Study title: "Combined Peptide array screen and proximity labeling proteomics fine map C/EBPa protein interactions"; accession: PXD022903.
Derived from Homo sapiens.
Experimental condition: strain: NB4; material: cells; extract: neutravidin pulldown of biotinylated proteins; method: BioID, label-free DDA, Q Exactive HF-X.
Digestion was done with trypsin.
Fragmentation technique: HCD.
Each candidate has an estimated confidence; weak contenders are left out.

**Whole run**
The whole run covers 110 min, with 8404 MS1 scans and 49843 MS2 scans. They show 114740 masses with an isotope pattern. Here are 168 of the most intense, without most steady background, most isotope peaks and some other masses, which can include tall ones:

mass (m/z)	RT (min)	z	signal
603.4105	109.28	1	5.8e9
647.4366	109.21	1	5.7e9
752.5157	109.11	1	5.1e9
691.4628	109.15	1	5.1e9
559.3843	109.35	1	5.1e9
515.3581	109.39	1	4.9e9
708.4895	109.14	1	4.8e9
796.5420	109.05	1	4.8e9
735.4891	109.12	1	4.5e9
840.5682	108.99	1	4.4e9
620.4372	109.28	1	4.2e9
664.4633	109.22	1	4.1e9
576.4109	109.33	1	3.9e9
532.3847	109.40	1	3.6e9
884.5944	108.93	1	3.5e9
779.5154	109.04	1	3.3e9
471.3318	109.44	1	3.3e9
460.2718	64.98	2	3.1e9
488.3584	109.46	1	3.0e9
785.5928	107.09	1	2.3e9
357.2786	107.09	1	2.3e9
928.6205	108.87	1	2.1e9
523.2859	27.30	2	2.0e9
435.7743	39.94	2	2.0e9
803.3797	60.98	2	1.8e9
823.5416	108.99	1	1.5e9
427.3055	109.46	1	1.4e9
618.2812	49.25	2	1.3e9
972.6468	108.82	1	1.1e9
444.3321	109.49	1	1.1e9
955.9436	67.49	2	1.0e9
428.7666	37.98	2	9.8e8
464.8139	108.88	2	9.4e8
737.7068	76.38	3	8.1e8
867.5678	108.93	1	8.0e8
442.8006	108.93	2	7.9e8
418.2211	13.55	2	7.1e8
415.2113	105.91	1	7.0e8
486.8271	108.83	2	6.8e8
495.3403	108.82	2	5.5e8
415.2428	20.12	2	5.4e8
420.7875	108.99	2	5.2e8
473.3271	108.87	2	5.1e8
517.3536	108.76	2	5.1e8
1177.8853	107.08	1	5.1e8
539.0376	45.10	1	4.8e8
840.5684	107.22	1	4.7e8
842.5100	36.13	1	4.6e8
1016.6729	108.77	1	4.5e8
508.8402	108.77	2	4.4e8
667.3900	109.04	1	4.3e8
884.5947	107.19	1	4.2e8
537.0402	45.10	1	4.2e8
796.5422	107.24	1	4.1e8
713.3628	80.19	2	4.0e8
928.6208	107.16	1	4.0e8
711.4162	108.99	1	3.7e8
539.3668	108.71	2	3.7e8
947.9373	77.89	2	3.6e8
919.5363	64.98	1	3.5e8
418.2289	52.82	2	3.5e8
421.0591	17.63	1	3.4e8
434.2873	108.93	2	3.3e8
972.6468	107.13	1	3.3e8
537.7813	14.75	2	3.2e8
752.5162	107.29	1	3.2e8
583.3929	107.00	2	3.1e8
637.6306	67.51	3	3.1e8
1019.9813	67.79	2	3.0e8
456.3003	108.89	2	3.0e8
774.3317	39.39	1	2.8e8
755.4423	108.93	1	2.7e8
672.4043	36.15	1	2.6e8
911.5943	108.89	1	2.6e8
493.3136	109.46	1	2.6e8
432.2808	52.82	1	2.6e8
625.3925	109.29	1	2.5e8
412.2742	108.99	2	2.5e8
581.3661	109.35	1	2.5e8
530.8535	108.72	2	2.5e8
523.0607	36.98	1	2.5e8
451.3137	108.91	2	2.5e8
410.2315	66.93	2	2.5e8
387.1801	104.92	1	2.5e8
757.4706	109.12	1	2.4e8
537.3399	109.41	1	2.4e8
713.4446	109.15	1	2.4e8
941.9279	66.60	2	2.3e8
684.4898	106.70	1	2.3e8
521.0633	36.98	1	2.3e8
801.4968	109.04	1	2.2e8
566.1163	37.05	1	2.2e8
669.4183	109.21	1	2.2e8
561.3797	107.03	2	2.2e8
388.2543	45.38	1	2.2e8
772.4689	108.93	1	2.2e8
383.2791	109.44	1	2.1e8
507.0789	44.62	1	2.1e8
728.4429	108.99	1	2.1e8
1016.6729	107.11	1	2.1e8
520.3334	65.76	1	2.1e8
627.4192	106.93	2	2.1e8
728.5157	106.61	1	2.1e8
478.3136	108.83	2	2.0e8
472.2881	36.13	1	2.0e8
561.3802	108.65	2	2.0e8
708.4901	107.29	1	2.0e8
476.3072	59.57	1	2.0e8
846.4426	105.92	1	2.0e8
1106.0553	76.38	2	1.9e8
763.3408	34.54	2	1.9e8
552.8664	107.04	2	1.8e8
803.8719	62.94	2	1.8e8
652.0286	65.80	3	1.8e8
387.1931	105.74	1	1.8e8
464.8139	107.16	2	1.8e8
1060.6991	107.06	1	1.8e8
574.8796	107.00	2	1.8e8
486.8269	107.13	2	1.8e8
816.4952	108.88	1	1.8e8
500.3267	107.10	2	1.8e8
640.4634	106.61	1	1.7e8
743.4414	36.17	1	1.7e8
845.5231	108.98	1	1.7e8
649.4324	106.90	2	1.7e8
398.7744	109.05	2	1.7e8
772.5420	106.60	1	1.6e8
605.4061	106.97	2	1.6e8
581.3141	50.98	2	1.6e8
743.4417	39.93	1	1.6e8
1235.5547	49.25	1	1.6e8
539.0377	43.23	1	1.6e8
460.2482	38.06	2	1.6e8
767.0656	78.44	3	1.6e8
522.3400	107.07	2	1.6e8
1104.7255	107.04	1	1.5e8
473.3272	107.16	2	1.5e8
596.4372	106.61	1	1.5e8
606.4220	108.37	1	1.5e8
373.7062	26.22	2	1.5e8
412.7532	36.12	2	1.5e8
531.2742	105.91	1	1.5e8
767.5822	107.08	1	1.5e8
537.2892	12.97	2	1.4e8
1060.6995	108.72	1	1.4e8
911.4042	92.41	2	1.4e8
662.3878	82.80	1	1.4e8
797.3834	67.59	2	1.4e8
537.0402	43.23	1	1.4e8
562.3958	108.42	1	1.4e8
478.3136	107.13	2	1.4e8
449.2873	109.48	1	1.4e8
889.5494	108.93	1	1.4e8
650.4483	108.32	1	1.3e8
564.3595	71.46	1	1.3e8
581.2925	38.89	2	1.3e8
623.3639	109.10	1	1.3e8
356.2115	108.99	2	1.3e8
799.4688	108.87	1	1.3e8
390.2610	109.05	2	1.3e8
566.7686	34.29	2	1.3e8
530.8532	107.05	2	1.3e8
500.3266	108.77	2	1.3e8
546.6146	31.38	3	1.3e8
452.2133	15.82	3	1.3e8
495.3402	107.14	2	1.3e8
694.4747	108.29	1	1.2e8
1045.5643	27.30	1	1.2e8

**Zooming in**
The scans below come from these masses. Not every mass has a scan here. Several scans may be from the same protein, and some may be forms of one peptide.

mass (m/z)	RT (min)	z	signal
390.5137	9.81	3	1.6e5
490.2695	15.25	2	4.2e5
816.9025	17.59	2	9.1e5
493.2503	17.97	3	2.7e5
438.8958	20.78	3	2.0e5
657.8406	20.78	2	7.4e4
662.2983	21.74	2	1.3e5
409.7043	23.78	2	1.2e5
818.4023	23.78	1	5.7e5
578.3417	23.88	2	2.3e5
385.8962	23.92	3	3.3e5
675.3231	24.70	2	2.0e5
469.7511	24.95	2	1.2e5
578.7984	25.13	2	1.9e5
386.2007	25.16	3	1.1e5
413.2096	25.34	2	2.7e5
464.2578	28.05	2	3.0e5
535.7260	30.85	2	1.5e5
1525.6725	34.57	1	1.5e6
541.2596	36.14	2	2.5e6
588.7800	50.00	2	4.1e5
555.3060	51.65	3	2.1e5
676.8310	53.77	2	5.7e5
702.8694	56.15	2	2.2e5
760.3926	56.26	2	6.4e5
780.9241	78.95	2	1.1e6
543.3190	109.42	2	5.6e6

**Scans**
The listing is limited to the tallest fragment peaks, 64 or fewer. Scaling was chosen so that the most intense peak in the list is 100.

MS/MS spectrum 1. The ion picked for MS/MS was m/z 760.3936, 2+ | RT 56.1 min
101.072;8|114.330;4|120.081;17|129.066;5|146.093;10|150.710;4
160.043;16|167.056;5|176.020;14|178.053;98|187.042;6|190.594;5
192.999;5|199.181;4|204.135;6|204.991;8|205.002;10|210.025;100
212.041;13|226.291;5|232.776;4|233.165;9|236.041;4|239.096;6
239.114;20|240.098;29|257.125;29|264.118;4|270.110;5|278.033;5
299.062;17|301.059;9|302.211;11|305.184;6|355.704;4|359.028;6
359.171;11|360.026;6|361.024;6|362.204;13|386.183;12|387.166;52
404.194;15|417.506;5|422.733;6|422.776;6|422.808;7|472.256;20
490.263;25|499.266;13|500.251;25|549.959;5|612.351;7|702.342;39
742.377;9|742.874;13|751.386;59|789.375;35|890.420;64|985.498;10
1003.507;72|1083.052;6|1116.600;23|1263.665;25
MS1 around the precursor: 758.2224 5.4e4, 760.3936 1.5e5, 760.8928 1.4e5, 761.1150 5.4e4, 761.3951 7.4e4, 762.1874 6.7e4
Matched peaks: 1003.51 = y11; 890.42 = y10; 751.39 = precursor-H2O 2+; 387.17 = b3-NH3; 702.34 = y8; 789.38 = y9; 240.10 = b2-NH3; 257.13 = b2; 1263.67 = y13; 490.26 = y6; 500.25 = b4-NH3; 1116.60 = y12; 472.26 = y6-H2O; 239.11 = b2-H2O; 120.08 = imm(F); 404.19 = b3; 362.20 = y4; 499.27 = b4-H2O; 386.18 = b3-H2O; 985.50 = y11-H2O; 101.07 = a1; 612.35 = b5-H2O; 305.18 = y3; 204.14 = y2; 129.07 = GA internal; 270.11 = PDG internal
First choice: QQFILTSPDGAGTGK
Conf.: 99%

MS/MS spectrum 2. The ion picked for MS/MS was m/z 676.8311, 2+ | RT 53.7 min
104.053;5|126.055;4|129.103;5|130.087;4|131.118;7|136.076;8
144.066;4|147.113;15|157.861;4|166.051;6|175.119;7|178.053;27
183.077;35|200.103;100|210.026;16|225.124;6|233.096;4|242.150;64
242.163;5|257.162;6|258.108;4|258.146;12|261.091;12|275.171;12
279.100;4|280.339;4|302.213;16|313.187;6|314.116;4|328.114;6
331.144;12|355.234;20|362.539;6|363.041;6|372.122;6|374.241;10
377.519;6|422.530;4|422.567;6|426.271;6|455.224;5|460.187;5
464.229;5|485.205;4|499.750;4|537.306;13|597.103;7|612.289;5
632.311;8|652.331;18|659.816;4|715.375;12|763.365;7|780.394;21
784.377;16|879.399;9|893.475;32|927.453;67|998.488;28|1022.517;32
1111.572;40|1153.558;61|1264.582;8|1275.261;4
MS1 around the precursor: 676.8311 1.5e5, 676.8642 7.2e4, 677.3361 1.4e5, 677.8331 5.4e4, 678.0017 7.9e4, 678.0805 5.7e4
Matched peaks: 200.10 = b2; 1153.56 = y9; 183.08 = b2-NH3; 893.48 = y7; 1022.52 = y8; 780.39 = y6; 652.33 = y5; 147.11 = y1; 537.31 = y4; 275.17 = y2; 331.14 = b3; 258.15 = y2-NH3; 261.09 = ME internal; 374.24 = y3; 136.08 = imm(Y); 1264.58 = y10-NH3; 632.31 = y10-H2O 2+; 763.37 = y6-NH3; 257.16 = y2-H2O; 460.19 = b4; 129.10 = y1-H2O; 104.05 = imm(M); 314.12 = b3-NH3; 130.09 = y1-NH3; 279.10 = DY internal; 233.10 = ME-CO internal
First choice: AQMELQDYVQK
Conf.: 99%
Likely co-fragmented peptide: IQIAPDSGGLPER/2 at m/z 676.86, with 175.12 = y1; 242.15 = b2; 355.23 = b3; 426.27 = b4; 715.38 = y7; 927.45 = y9; 998.49 = y10; 1111.57 = y11

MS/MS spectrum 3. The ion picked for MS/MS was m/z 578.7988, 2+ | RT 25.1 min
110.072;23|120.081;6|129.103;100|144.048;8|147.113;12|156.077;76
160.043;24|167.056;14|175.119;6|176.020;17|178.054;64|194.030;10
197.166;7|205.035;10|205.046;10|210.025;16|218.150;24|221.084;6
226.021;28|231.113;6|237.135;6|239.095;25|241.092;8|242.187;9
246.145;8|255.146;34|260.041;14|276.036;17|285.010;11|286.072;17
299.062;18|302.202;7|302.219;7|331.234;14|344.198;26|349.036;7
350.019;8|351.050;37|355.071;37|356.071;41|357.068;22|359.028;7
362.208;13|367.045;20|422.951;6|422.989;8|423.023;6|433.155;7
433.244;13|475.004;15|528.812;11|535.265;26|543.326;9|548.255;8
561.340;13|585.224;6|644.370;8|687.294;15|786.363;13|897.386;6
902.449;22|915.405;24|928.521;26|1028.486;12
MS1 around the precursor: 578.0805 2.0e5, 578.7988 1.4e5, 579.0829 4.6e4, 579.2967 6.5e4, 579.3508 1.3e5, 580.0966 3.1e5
Matched peaks: 156.08 = y1; 255.15 = y2; 915.41 = y8; 110.07 = imm(H); 902.45 = b8; 687.29 = y6; 786.36 = y7; 1028.49 = y9; 242.19 = b2; 433.16 = STED internal; 237.14 = y2-H2O
First choice: KLEVSTEDVH
Conf.: 99%

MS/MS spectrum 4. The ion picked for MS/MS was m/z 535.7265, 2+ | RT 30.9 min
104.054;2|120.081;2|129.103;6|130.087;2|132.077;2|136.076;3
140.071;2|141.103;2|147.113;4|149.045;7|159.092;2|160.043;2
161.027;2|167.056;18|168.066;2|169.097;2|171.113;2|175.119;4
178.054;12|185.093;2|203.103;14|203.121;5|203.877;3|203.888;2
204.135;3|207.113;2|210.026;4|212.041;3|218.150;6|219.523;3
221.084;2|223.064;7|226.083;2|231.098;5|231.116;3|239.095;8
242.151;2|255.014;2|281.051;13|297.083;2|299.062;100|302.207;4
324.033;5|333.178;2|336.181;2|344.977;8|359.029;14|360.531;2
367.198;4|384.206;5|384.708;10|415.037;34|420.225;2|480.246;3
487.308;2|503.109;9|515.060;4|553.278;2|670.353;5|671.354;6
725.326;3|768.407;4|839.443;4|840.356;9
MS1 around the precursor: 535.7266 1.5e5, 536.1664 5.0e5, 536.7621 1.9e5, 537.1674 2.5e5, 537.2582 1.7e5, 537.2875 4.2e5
Matched peaks: 203.10 = a2; 840.36 = y7; 129.10 = y1-H2O; 231.10 = b2; 147.11 = y1; 367.20 = y3; 204.14 = y2; 725.33 = y6; 136.08 = imm(Y); 553.28 = y4; 159.09 = imm(W); 130.09 = y1-NH3
First choice: TEDGDWYGK
Conf.: 90%

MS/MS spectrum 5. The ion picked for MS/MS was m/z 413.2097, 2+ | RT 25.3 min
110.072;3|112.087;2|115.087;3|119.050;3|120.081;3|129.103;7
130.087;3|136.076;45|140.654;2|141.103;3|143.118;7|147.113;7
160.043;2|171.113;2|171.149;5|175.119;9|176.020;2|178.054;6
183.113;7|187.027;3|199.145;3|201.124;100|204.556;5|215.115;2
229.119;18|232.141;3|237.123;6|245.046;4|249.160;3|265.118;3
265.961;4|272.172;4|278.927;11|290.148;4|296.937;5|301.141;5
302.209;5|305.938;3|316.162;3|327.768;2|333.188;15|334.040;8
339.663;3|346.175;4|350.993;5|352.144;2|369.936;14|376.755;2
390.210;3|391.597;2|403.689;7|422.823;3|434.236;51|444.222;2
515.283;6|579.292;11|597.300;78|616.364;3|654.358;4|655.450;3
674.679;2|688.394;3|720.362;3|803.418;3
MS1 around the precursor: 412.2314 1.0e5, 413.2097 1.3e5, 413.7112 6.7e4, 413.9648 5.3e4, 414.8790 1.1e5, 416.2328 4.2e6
Matched peaks: 201.12 = a2; 597.30 = y5; 434.24 = y4; 136.08 = imm(Y); 229.12 = b2; 333.19 = y3; 579.29 = y5-H2O; 175.12 = y1; 237.12 = YT-CO internal; 290.15 = y5-H2O 2+; 316.16 = y3-NH3; 232.14 = y2; 265.12 = YT internal; 112.09 = imm(R-NH3); 215.12 = y2-NH3
First choice: DLYTTGR
Conf.: 99%

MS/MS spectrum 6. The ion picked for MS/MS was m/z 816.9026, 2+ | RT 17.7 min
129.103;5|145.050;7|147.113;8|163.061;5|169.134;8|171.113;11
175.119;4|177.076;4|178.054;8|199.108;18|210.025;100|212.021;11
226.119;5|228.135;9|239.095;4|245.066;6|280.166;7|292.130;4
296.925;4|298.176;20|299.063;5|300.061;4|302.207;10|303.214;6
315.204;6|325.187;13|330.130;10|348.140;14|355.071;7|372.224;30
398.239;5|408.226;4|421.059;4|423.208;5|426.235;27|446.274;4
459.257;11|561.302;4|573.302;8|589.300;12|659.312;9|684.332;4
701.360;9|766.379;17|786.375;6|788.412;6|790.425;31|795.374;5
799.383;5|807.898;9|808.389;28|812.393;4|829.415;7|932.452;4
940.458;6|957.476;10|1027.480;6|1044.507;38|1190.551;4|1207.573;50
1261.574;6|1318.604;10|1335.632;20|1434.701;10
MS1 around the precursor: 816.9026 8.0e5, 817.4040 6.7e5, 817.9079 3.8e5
Matched peaks: 1207.57 = y10; 1044.51 = y9; 372.22 = y3; 808.39 = precursor-NH3 2+; 426.24 = b4; 1335.63 = y11; 298.18 = b3; 199.11 = b2; 766.38 = y13 2+; 325.19 = PVQ internal; 589.30 = b5; 171.11 = a2; 459.26 = y4; 1434.70 = y12; 957.48 = y8; 1318.60 = y11-NH3; 807.90 = precursor-H2O 2+; 228.14 = VQ internal; 701.36 = y6; 573.30 = y5; 147.11 = y1; 280.17 = b3-H2O; 829.42 = y7; 940.46 = y8-NH3; 786.38 = b7-H2O; 1027.48 = y9-NH3; 1261.57 = b11; 129.10 = y1-H2O; 398.24 = a4; 226.12 = PQ internal; 561.30 = a5; 1190.55 = y10-NH3; 408.23 = b4-H2O; 292.13 = QY internal; 932.45 = b8; 684.33 = y6-NH3; 812.39 = y7-NH3
First choice: TPVQYSQQQNSPQK
Conf.: 99%

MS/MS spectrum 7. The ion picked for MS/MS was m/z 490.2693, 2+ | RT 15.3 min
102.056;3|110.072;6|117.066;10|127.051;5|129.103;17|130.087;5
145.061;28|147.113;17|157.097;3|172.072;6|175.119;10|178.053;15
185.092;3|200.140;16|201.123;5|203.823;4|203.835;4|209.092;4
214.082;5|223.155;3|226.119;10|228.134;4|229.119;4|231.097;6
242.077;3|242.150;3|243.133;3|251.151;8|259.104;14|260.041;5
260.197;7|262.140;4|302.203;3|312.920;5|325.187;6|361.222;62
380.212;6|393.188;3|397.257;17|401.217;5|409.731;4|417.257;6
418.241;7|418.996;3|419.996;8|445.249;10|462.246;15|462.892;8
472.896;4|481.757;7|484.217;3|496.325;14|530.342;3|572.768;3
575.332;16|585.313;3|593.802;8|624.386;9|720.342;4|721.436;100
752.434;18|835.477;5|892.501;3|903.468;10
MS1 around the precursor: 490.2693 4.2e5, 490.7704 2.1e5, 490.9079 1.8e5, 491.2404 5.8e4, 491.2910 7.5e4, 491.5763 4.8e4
Matched peaks: 721.44 = y6; 361.22 = y6 2+; 145.06 = b2; 397.26 = y3; 129.10 = y1-H2O; 147.11 = y1; 575.33 = PQVHI internal; 200.14 = QV-CO internal; 462.25 = PQVH internal; 496.33 = y4; 259.10 = b3; 117.07 = a2; 226.12 = PQ internal; 624.39 = y5; 251.15 = HI internal; 260.20 = y2; 418.24 = y7 2+; 481.76 = precursor-NH3 2+; 110.07 = imm(H); 172.07 = GN internal; 325.19 = PQV internal; 130.09 = y1-NH3; 835.48 = y7; 127.05 = b2-H2O; 720.34 = b7; 409.73 = y7-NH3 2+; 228.13 = QV internal; 223.16 = HI-CO internal; 484.22 = b5; 892.50 = y8; 242.08 = b3-NH3
First choice: SGNPQVHIK
Conf.: 99%

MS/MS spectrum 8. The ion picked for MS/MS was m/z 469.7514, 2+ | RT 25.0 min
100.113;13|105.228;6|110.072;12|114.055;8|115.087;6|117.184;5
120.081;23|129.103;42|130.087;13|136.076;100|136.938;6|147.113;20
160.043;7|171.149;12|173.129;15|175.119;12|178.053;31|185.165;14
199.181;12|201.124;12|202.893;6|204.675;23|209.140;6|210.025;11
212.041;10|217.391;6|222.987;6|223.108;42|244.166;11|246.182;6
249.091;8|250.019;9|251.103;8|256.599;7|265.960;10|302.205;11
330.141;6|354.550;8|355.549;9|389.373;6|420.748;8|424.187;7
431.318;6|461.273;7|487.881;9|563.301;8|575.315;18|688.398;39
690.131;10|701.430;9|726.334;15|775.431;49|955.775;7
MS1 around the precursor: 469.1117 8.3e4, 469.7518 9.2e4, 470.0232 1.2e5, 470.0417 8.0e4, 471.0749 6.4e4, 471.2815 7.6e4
Matched peaks: 136.08 = imm(Y); 775.43 = y8; 129.10 = y1-H2O; 223.11 = a2; 688.40 = y7; 147.11 = y1; 575.32 = y6; 130.09 = y1-NH3; 251.10 = b2; 461.27 = y5; 246.18 = y2; 330.14 = NSGA internal
First choice: YSLNSGAVK
Conf.: 99%

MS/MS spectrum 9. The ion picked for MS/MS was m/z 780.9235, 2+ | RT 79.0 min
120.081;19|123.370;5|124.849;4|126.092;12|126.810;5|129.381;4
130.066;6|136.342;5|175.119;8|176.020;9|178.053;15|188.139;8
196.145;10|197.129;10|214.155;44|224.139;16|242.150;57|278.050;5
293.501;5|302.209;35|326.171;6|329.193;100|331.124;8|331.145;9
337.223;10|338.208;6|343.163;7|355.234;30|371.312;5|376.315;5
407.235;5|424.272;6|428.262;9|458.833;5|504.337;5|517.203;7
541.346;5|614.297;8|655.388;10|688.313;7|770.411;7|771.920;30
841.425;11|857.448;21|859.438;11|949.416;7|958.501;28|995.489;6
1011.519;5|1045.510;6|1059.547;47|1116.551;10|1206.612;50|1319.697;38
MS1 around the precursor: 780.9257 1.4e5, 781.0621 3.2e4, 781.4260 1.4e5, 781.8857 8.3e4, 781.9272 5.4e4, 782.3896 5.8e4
Matched peaks: 329.19 = y3; 242.15 = b2; 1206.61 = y11; 1059.55 = y10; 214.16 = a2; 1319.70 = y12; 771.92 = precursor-H2O 2+; 355.23 = b3; 958.50 = y9; 857.45 = y8; 120.08 = imm(F); 224.14 = b2-H2O; 655.39 = y6; 337.22 = b3-H2O; 197.13 = VP internal; 1116.55 = b10-NH3; 428.26 = y4; 175.12 = y1; 770.41 = y7; 343.16 = DNL internal; 338.21 = b3-NH3; 541.35 = y5
First choice: QLIFTTSDNLVPGR
Conf.: 99%

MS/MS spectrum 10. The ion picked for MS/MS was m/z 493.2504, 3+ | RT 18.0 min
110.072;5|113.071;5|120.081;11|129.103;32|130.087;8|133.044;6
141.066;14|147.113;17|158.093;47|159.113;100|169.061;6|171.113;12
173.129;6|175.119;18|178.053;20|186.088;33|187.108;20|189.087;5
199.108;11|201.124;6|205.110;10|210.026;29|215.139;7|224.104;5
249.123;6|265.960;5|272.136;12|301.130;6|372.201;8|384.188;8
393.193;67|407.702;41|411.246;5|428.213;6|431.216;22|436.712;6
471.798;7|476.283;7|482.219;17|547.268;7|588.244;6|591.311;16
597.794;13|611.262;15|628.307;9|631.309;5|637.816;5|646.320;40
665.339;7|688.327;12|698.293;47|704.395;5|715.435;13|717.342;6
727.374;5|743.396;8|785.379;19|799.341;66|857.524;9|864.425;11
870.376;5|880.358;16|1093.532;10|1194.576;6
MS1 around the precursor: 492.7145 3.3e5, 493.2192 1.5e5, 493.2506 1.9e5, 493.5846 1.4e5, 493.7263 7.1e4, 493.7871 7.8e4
Matched peaks: 159.11 = a2; 646.32 = y11 2+; 129.10 = y1-H2O; 431.22 = y11 3+; 187.11 = b2; 147.11 = y1; 591.31 = y5; 597.79 = y10 2+; 864.43 = y7; 1093.53 = y9; 130.09 = y1-NH3; 547.27 = y9 2+; 476.28 = y4; 1194.58 = y10; 428.21 = PTTQ internal; 133.04 = imm(C(cam)); 588.24 = PTTQC(+57.02) internal; 704.40 = y6
First choice: SVPTTQC(+57.02)LDNSKK
Conf.: 99%

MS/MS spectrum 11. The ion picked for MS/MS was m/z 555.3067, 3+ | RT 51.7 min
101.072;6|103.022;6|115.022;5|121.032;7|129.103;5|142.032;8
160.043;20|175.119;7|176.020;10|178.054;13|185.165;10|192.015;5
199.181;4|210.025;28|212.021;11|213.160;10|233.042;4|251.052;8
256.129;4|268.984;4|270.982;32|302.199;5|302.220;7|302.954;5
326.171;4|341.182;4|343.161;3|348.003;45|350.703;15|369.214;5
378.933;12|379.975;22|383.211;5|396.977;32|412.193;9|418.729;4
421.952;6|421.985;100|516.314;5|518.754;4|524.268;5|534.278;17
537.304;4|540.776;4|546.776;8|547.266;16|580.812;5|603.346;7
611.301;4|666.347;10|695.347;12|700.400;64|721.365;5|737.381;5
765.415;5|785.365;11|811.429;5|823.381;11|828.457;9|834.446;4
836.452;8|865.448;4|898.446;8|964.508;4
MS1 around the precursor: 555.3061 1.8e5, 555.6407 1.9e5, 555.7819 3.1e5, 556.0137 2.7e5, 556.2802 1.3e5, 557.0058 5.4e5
Matched peaks: 700.40 = y6; 350.70 = y6 2+; 666.35 = b6; 828.46 = y7; 836.45 = b8; 175.12 = y1; 603.35 = y5; 101.07 = imm(Q); 765.42 = b7; 811.43 = y7-NH3; 383.21 = b7 2+; 516.31 = y4; 418.73 = b8 2+; 964.51 = b9; 326.17 = PVE internal; 341.18 = b3; 537.30 = b5
First choice: PKDPVEVAQPSEVLR
Conf.: 90%

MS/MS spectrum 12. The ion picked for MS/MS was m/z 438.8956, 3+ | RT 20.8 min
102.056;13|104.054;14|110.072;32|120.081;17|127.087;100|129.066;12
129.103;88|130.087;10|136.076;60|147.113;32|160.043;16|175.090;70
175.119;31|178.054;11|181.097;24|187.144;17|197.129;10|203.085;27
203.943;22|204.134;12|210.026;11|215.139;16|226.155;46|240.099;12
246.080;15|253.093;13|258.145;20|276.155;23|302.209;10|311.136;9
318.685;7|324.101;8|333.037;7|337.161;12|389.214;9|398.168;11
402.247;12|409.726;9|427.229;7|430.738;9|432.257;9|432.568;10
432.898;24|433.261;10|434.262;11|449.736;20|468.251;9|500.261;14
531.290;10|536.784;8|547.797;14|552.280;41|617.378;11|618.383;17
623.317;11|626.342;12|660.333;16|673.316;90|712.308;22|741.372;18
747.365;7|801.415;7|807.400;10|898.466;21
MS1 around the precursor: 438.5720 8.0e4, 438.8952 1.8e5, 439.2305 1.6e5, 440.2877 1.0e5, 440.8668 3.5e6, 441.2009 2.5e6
Matched peaks: 673.32 = y7; 129.10 = y1-H2O; 175.09 = a2; 147.11 = y1; 203.09 = b2; 276.16 = y2; 898.47 = y9; 449.74 = y9 2+; 258.15 = y2-H2O; 547.80 = y11-H2O 2+; 500.26 = y10 2+; 104.05 = imm(M); 102.06 = imm(E); 337.16 = y7 2+; 398.17 = PAGGD internal; 130.09 = y1-NH3; 801.42 = y8
First choice: AMLTPKPAGGDEK
Conf.: 99%

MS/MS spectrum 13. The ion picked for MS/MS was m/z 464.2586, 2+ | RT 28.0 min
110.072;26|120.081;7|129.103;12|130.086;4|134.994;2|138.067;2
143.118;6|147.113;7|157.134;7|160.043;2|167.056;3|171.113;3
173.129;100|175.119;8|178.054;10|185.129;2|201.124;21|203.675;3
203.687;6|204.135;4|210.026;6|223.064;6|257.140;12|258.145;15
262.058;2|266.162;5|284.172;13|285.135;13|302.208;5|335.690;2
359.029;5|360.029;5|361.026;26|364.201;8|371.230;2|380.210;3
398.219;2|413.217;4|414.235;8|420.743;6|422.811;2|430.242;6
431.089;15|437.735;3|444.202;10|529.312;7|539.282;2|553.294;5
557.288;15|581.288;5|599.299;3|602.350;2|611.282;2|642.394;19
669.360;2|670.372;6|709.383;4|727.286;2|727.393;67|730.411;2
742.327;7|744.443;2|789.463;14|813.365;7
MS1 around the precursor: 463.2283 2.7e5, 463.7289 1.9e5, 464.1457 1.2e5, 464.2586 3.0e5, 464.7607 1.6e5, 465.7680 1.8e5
Matched peaks: 173.13 = a2; 727.39 = y6; 110.07 = imm(H); 201.12 = b2; 557.29 = y4; 258.15 = b3; 284.17 = y2; 129.10 = y1-H2O; 444.20 = y3; 364.20 = y6 2+; 147.11 = y1; 670.37 = y5; 420.74 = y7 2+; 143.12 = LG-CO internal; 266.16 = y2-H2O; 130.09 = y1-NH3; 171.11 = LG internal; 371.23 = b4; 335.69 = y5 2+
First choice: SLGLLC(+57.02)HK
Conf.: 99%

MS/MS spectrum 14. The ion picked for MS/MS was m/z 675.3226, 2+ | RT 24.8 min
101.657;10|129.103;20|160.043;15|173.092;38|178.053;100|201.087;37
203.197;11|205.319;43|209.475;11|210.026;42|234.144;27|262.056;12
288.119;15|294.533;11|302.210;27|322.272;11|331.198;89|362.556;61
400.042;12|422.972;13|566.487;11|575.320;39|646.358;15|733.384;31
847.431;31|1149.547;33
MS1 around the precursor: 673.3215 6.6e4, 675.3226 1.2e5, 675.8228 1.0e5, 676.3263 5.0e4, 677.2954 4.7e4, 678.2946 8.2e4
Matched peaks: 331.20 = y3; 575.32 = y5; 173.09 = a2; 201.09 = b2; 1149.55 = y11; 733.38 = y7; 847.43 = y8; 234.14 = y2; 129.10 = y1-H2O; 288.12 = b3; 646.36 = y6
First choice: AESSQNSAPFPSK
Conf.: 99%

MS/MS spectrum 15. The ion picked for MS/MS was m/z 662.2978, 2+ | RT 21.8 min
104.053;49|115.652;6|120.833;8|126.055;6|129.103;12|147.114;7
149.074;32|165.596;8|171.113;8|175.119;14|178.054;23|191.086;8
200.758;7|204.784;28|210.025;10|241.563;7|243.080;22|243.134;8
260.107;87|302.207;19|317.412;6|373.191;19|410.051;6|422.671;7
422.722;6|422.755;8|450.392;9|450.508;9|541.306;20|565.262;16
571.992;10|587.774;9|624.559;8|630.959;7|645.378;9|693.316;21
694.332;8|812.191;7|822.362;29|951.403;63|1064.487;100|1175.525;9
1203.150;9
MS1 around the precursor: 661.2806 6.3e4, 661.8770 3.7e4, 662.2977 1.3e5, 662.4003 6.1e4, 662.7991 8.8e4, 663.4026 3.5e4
Matched peaks: 1064.49 = y9; 260.11 = b2; 951.40 = y8; 104.05 = imm(M); 822.36 = y7; 243.08 = b2-NH3; 693.32 = y6; 373.19 = b3; 565.26 = y5; 175.12 = y1; 587.77 = y10-H2O 2+; 1175.53 = y10-NH3; 243.13 = LE internal
First choice: MQLEEQSSESR
Conf.: 99%

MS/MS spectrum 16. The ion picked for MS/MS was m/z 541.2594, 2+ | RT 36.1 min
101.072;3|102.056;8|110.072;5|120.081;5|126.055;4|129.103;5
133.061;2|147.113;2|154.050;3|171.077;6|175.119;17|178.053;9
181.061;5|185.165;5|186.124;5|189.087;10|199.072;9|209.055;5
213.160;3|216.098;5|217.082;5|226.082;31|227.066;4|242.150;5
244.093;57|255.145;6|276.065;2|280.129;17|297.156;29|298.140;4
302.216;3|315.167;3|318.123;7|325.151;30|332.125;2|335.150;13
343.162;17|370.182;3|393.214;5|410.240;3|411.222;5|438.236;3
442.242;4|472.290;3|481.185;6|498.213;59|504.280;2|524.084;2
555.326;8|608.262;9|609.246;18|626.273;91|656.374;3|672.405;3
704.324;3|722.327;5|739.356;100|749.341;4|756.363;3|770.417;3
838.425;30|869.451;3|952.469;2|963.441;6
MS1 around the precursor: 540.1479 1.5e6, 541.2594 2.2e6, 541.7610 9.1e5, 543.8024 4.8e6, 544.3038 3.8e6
Matched peaks: 739.36 = y5; 626.27 = y4; 498.21 = y3; 244.09 = b2; 226.08 = b2-H2O; 325.15 = b3-H2O; 838.43 = y6; 609.25 = y4-NH3; 175.12 = y1; 343.16 = b3; 335.15 = y2; 608.26 = y4-H2O; 102.06 = a1; 318.12 = y2-NH3; 481.19 = y3-NH3; 185.17 = VL-CO internal; 242.15 = LQ internal; 722.33 = y5-NH3; 216.10 = a2; 227.07 = b2-NH3; 370.18 = y5 2+; 101.07 = imm(Q); 438.24 = b4-H2O; 315.17 = a3; 213.16 = VL internal; 504.28 = VLQY internal; 952.47 = y7
First choice: ENVLQYC(+57.02)R
Conf.: 99%

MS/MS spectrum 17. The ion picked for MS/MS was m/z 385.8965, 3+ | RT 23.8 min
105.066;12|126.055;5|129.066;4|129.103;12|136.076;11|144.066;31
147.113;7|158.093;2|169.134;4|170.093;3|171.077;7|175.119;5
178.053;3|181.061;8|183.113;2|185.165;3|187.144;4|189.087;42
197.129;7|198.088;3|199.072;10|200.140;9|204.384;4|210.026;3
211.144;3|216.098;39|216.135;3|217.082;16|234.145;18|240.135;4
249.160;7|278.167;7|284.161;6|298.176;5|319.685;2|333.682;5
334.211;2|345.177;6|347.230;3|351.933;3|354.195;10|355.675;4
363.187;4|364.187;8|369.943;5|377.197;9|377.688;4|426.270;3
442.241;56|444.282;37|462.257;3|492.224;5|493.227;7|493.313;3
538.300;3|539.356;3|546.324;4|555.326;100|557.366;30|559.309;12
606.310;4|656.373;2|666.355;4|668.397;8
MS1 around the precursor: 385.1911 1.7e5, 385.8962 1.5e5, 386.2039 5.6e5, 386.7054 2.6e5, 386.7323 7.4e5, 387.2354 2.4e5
Matched peaks: 234.15 = y2; 559.31 = y5; 129.10 = y1-H2O; 200.14 = a2; 147.11 = y1; 345.18 = y3-H2O; 363.19 = y3; 216.14 = y2-H2O; 462.26 = y4
First choice: NIQKLPVESK
Conf.: 90%

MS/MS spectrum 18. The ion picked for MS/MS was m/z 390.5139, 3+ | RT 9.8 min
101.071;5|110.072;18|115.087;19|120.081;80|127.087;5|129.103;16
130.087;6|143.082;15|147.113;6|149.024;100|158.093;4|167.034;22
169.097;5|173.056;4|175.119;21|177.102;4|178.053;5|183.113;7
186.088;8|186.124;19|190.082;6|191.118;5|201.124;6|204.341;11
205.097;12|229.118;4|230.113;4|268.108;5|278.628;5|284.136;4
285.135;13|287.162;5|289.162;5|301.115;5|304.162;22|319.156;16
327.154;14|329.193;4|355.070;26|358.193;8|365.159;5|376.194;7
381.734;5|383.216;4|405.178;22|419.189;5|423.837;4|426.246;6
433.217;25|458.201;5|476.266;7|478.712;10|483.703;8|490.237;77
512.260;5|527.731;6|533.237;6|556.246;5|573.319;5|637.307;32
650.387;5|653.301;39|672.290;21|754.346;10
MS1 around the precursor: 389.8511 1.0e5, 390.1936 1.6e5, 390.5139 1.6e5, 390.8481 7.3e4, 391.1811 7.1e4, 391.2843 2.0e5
Matched peaks: 120.08 = imm(F); 405.18 = y6 2+; 175.12 = y1; 672.29 = y5; 186.12 = a2; 110.07 = imm(H); 478.71 = y7 2+; 512.26 = y4; 158.09 = y1-NH3; 383.22 = y3
First choice: NVFHC(+57.02)EAHR
Conf.: 99%
Likely co-fragmented peptide: LDGQTPHDER/3 at m/z 389.85, with 229.12 = b2; 304.16 = y2; 419.19 = y3; 556.25 = y4; 653.30 = y5; 754.35 = y6

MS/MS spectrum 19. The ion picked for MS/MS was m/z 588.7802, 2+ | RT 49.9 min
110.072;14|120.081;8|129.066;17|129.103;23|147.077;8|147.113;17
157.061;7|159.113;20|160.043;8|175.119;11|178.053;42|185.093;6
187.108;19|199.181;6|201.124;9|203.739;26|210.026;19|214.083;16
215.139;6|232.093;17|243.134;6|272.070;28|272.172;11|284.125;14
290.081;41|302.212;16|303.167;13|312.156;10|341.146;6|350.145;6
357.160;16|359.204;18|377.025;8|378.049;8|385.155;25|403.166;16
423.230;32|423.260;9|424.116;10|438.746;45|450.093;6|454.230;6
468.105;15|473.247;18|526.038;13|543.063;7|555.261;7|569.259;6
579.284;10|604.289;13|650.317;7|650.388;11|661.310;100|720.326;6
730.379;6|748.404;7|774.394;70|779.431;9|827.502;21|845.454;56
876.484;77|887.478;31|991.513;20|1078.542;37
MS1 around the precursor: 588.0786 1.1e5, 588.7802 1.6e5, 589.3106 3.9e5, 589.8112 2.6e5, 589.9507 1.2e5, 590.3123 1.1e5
Matched peaks: 661.31 = y6; 774.39 = y7; 290.08 = b2; 887.48 = y8; 272.07 = b2-H2O; 385.16 = b3-H2O; 359.20 = y3; 473.25 = y4; 403.17 = b3; 604.29 = y5; 175.12 = y1; 555.26 = b5-H2O
First choice: EC(+57.02)ILGMNPSR
Conf.: 99%
Likely co-fragmented peptide: VSDPENLYLK/2 at m/z 589.31, with 147.11 = y1; 187.11 = b2; 423.26 = y3; 650.39 = y5; 779.43 = y6; 876.48 = y7; 991.51 = y8; 1078.54 = y9

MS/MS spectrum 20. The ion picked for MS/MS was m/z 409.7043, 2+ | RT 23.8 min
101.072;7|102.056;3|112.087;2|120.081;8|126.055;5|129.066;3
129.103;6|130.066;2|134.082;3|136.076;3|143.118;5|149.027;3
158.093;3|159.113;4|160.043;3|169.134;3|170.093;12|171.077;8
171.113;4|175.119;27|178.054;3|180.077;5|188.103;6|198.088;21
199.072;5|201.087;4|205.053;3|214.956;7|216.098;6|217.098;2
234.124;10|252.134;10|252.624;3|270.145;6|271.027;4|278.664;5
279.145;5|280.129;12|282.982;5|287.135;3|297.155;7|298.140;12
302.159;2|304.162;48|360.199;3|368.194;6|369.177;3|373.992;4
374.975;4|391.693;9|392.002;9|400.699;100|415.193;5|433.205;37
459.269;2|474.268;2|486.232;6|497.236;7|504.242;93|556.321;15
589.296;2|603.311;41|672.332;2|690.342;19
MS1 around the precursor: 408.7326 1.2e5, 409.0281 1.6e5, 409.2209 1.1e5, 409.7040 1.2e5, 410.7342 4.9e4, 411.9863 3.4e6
Matched peaks: 400.70 = precursor-H2O 2+; 504.24 = y4; 304.16 = y2; 603.31 = y5; 433.21 = y3; 175.12 = y1; 198.09 = b2-H2O; 690.34 = y6; 298.14 = b3-NH3; 101.07 = a1; 297.16 = b3-H2O; 497.24 = b5-H2O; 216.10 = b2; 486.23 = y4-H2O; 188.10 = a2; 368.19 = b4-H2O; 143.12 = VA-CO internal; 415.19 = y3-H2O; 199.07 = b2-NH3; 201.09 = AE internal; 171.11 = VA internal; 158.09 = y1-NH3; 287.14 = y2-NH3; 369.18 = b4-NH3; 102.06 = imm(E); 252.62 = y4 2+; 112.09 = imm(R-NH3); 672.33 = y6-H2O; 302.16 = y5 2+
First choice: QSVAEER
Conf.: 99%

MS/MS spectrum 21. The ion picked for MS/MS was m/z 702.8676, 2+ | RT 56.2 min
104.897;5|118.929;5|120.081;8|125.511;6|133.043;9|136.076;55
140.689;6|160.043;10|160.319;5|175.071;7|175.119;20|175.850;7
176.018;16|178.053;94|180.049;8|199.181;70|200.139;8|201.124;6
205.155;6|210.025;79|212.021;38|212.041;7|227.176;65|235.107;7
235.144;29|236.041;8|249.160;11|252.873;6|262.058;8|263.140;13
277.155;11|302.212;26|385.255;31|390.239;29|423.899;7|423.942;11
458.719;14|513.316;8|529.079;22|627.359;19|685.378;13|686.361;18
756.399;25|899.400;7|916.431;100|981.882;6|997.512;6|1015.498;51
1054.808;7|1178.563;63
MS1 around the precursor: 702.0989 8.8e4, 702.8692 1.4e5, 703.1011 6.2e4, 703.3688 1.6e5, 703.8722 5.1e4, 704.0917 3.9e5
Matched peaks: 916.43 = y7; 199.18 = a2; 227.18 = b2; 1178.56 = y9; 136.08 = imm(Y); 1015.50 = y8; 385.26 = y3; 235.14 = YV-CO internal; 390.24 = b3; 756.40 = y6; 175.12 = y1; 627.36 = y5; 458.72 = y7 2+; 263.14 = YV internal; 277.16 = LY internal; 249.16 = LY-CO internal; 133.04 = imm(C(cam)); 513.32 = y4; 899.40 = y7-NH3
First choice: ILYVC(+57.02)ENQPLR
Conf.: 99%

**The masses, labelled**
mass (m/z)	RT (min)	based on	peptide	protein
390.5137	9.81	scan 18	NVFHC(+57.02)EAHR	SLFN11 (or a close relative)
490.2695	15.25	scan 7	SGNPQVHIK	MKI67
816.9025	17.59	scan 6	TPVQYSQQQNSPQK	MKI67
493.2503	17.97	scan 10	SVPTTQC(+57.02)LDNSKK	MKI67
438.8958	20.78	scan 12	AMLTPKPAGGDEK	MKI67
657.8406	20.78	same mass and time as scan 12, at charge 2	AMLTPKPAGGDEK	MKI67
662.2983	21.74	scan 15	MQLEEQSSESR	E2F8
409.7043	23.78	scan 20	QSVAEER	RPL15
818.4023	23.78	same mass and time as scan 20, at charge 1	QSVAEER	RPL15
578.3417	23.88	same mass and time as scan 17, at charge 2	NIQKLPVESK	MKI67
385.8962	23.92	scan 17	NIQKLPVESK	MKI67
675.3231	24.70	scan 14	AESSQNSAPFPSK	E2F8
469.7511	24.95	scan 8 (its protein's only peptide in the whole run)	YSLNSGAVK	ZNF35 (rests on one peptide)
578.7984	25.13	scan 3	KLEVSTEDVH	E2F8
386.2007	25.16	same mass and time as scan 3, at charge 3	KLEVSTEDVH	E2F8
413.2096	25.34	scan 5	DLYTTGR	MKI67
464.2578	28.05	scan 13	SLGLLC(+57.02)HK	E2F8
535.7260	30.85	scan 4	TEDGDWYGK	SLFN11 (or a close relative)
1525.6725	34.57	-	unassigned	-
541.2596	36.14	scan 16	ENVLQYC(+57.02)R	MKI67
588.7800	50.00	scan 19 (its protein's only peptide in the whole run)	EC(+57.02)ILGMNPSR	RUNX1 (rests on one peptide)
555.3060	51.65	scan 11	PKDPVEVAQPSEVLR	-
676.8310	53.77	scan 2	AQMELQDYVQK	NR2C2
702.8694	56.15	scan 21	ILYVC(+57.02)ENQPLR	SLFN11 (or a close relative)
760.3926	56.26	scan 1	QQFILTSPDGAGTGK	NR2C2
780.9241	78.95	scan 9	QLIFTTSDNLVPGR	NR2C2
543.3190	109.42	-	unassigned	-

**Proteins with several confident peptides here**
- Scans 1, 2 and 9: 3 peptides of Nuclear receptor subfamily 2 group C member 2 (NR2C2, P49116). These scans cover residues 49-63, 76-89 and 521-531 of its 596 residues.
- Scans 3, 13, 14 and 15: 4 peptides of Transcription factor E2F8 (E2F8, A0AVK6). These scans cover residues 117-124, 424-436, 446-456 and 858-867 of its 867 residues.
- Scans 4, 18 and 21: 3 peptides of Schlafen family member 11 (SLFN11, Q7Z7L1). These scans cover residues 618-637 and 675-683 of its 901 residues. Each could also come from a close relative.
- Scans 5, 6, 7, 10, 12, 16 and 17: 7 peptides of Proliferation marker protein Ki-67 (MKI67, P46013). These scans cover residues 152-160, 220-232, 255-262, 347-360, 365-371, 883-892 and 1173-1185 of its 3256 residues.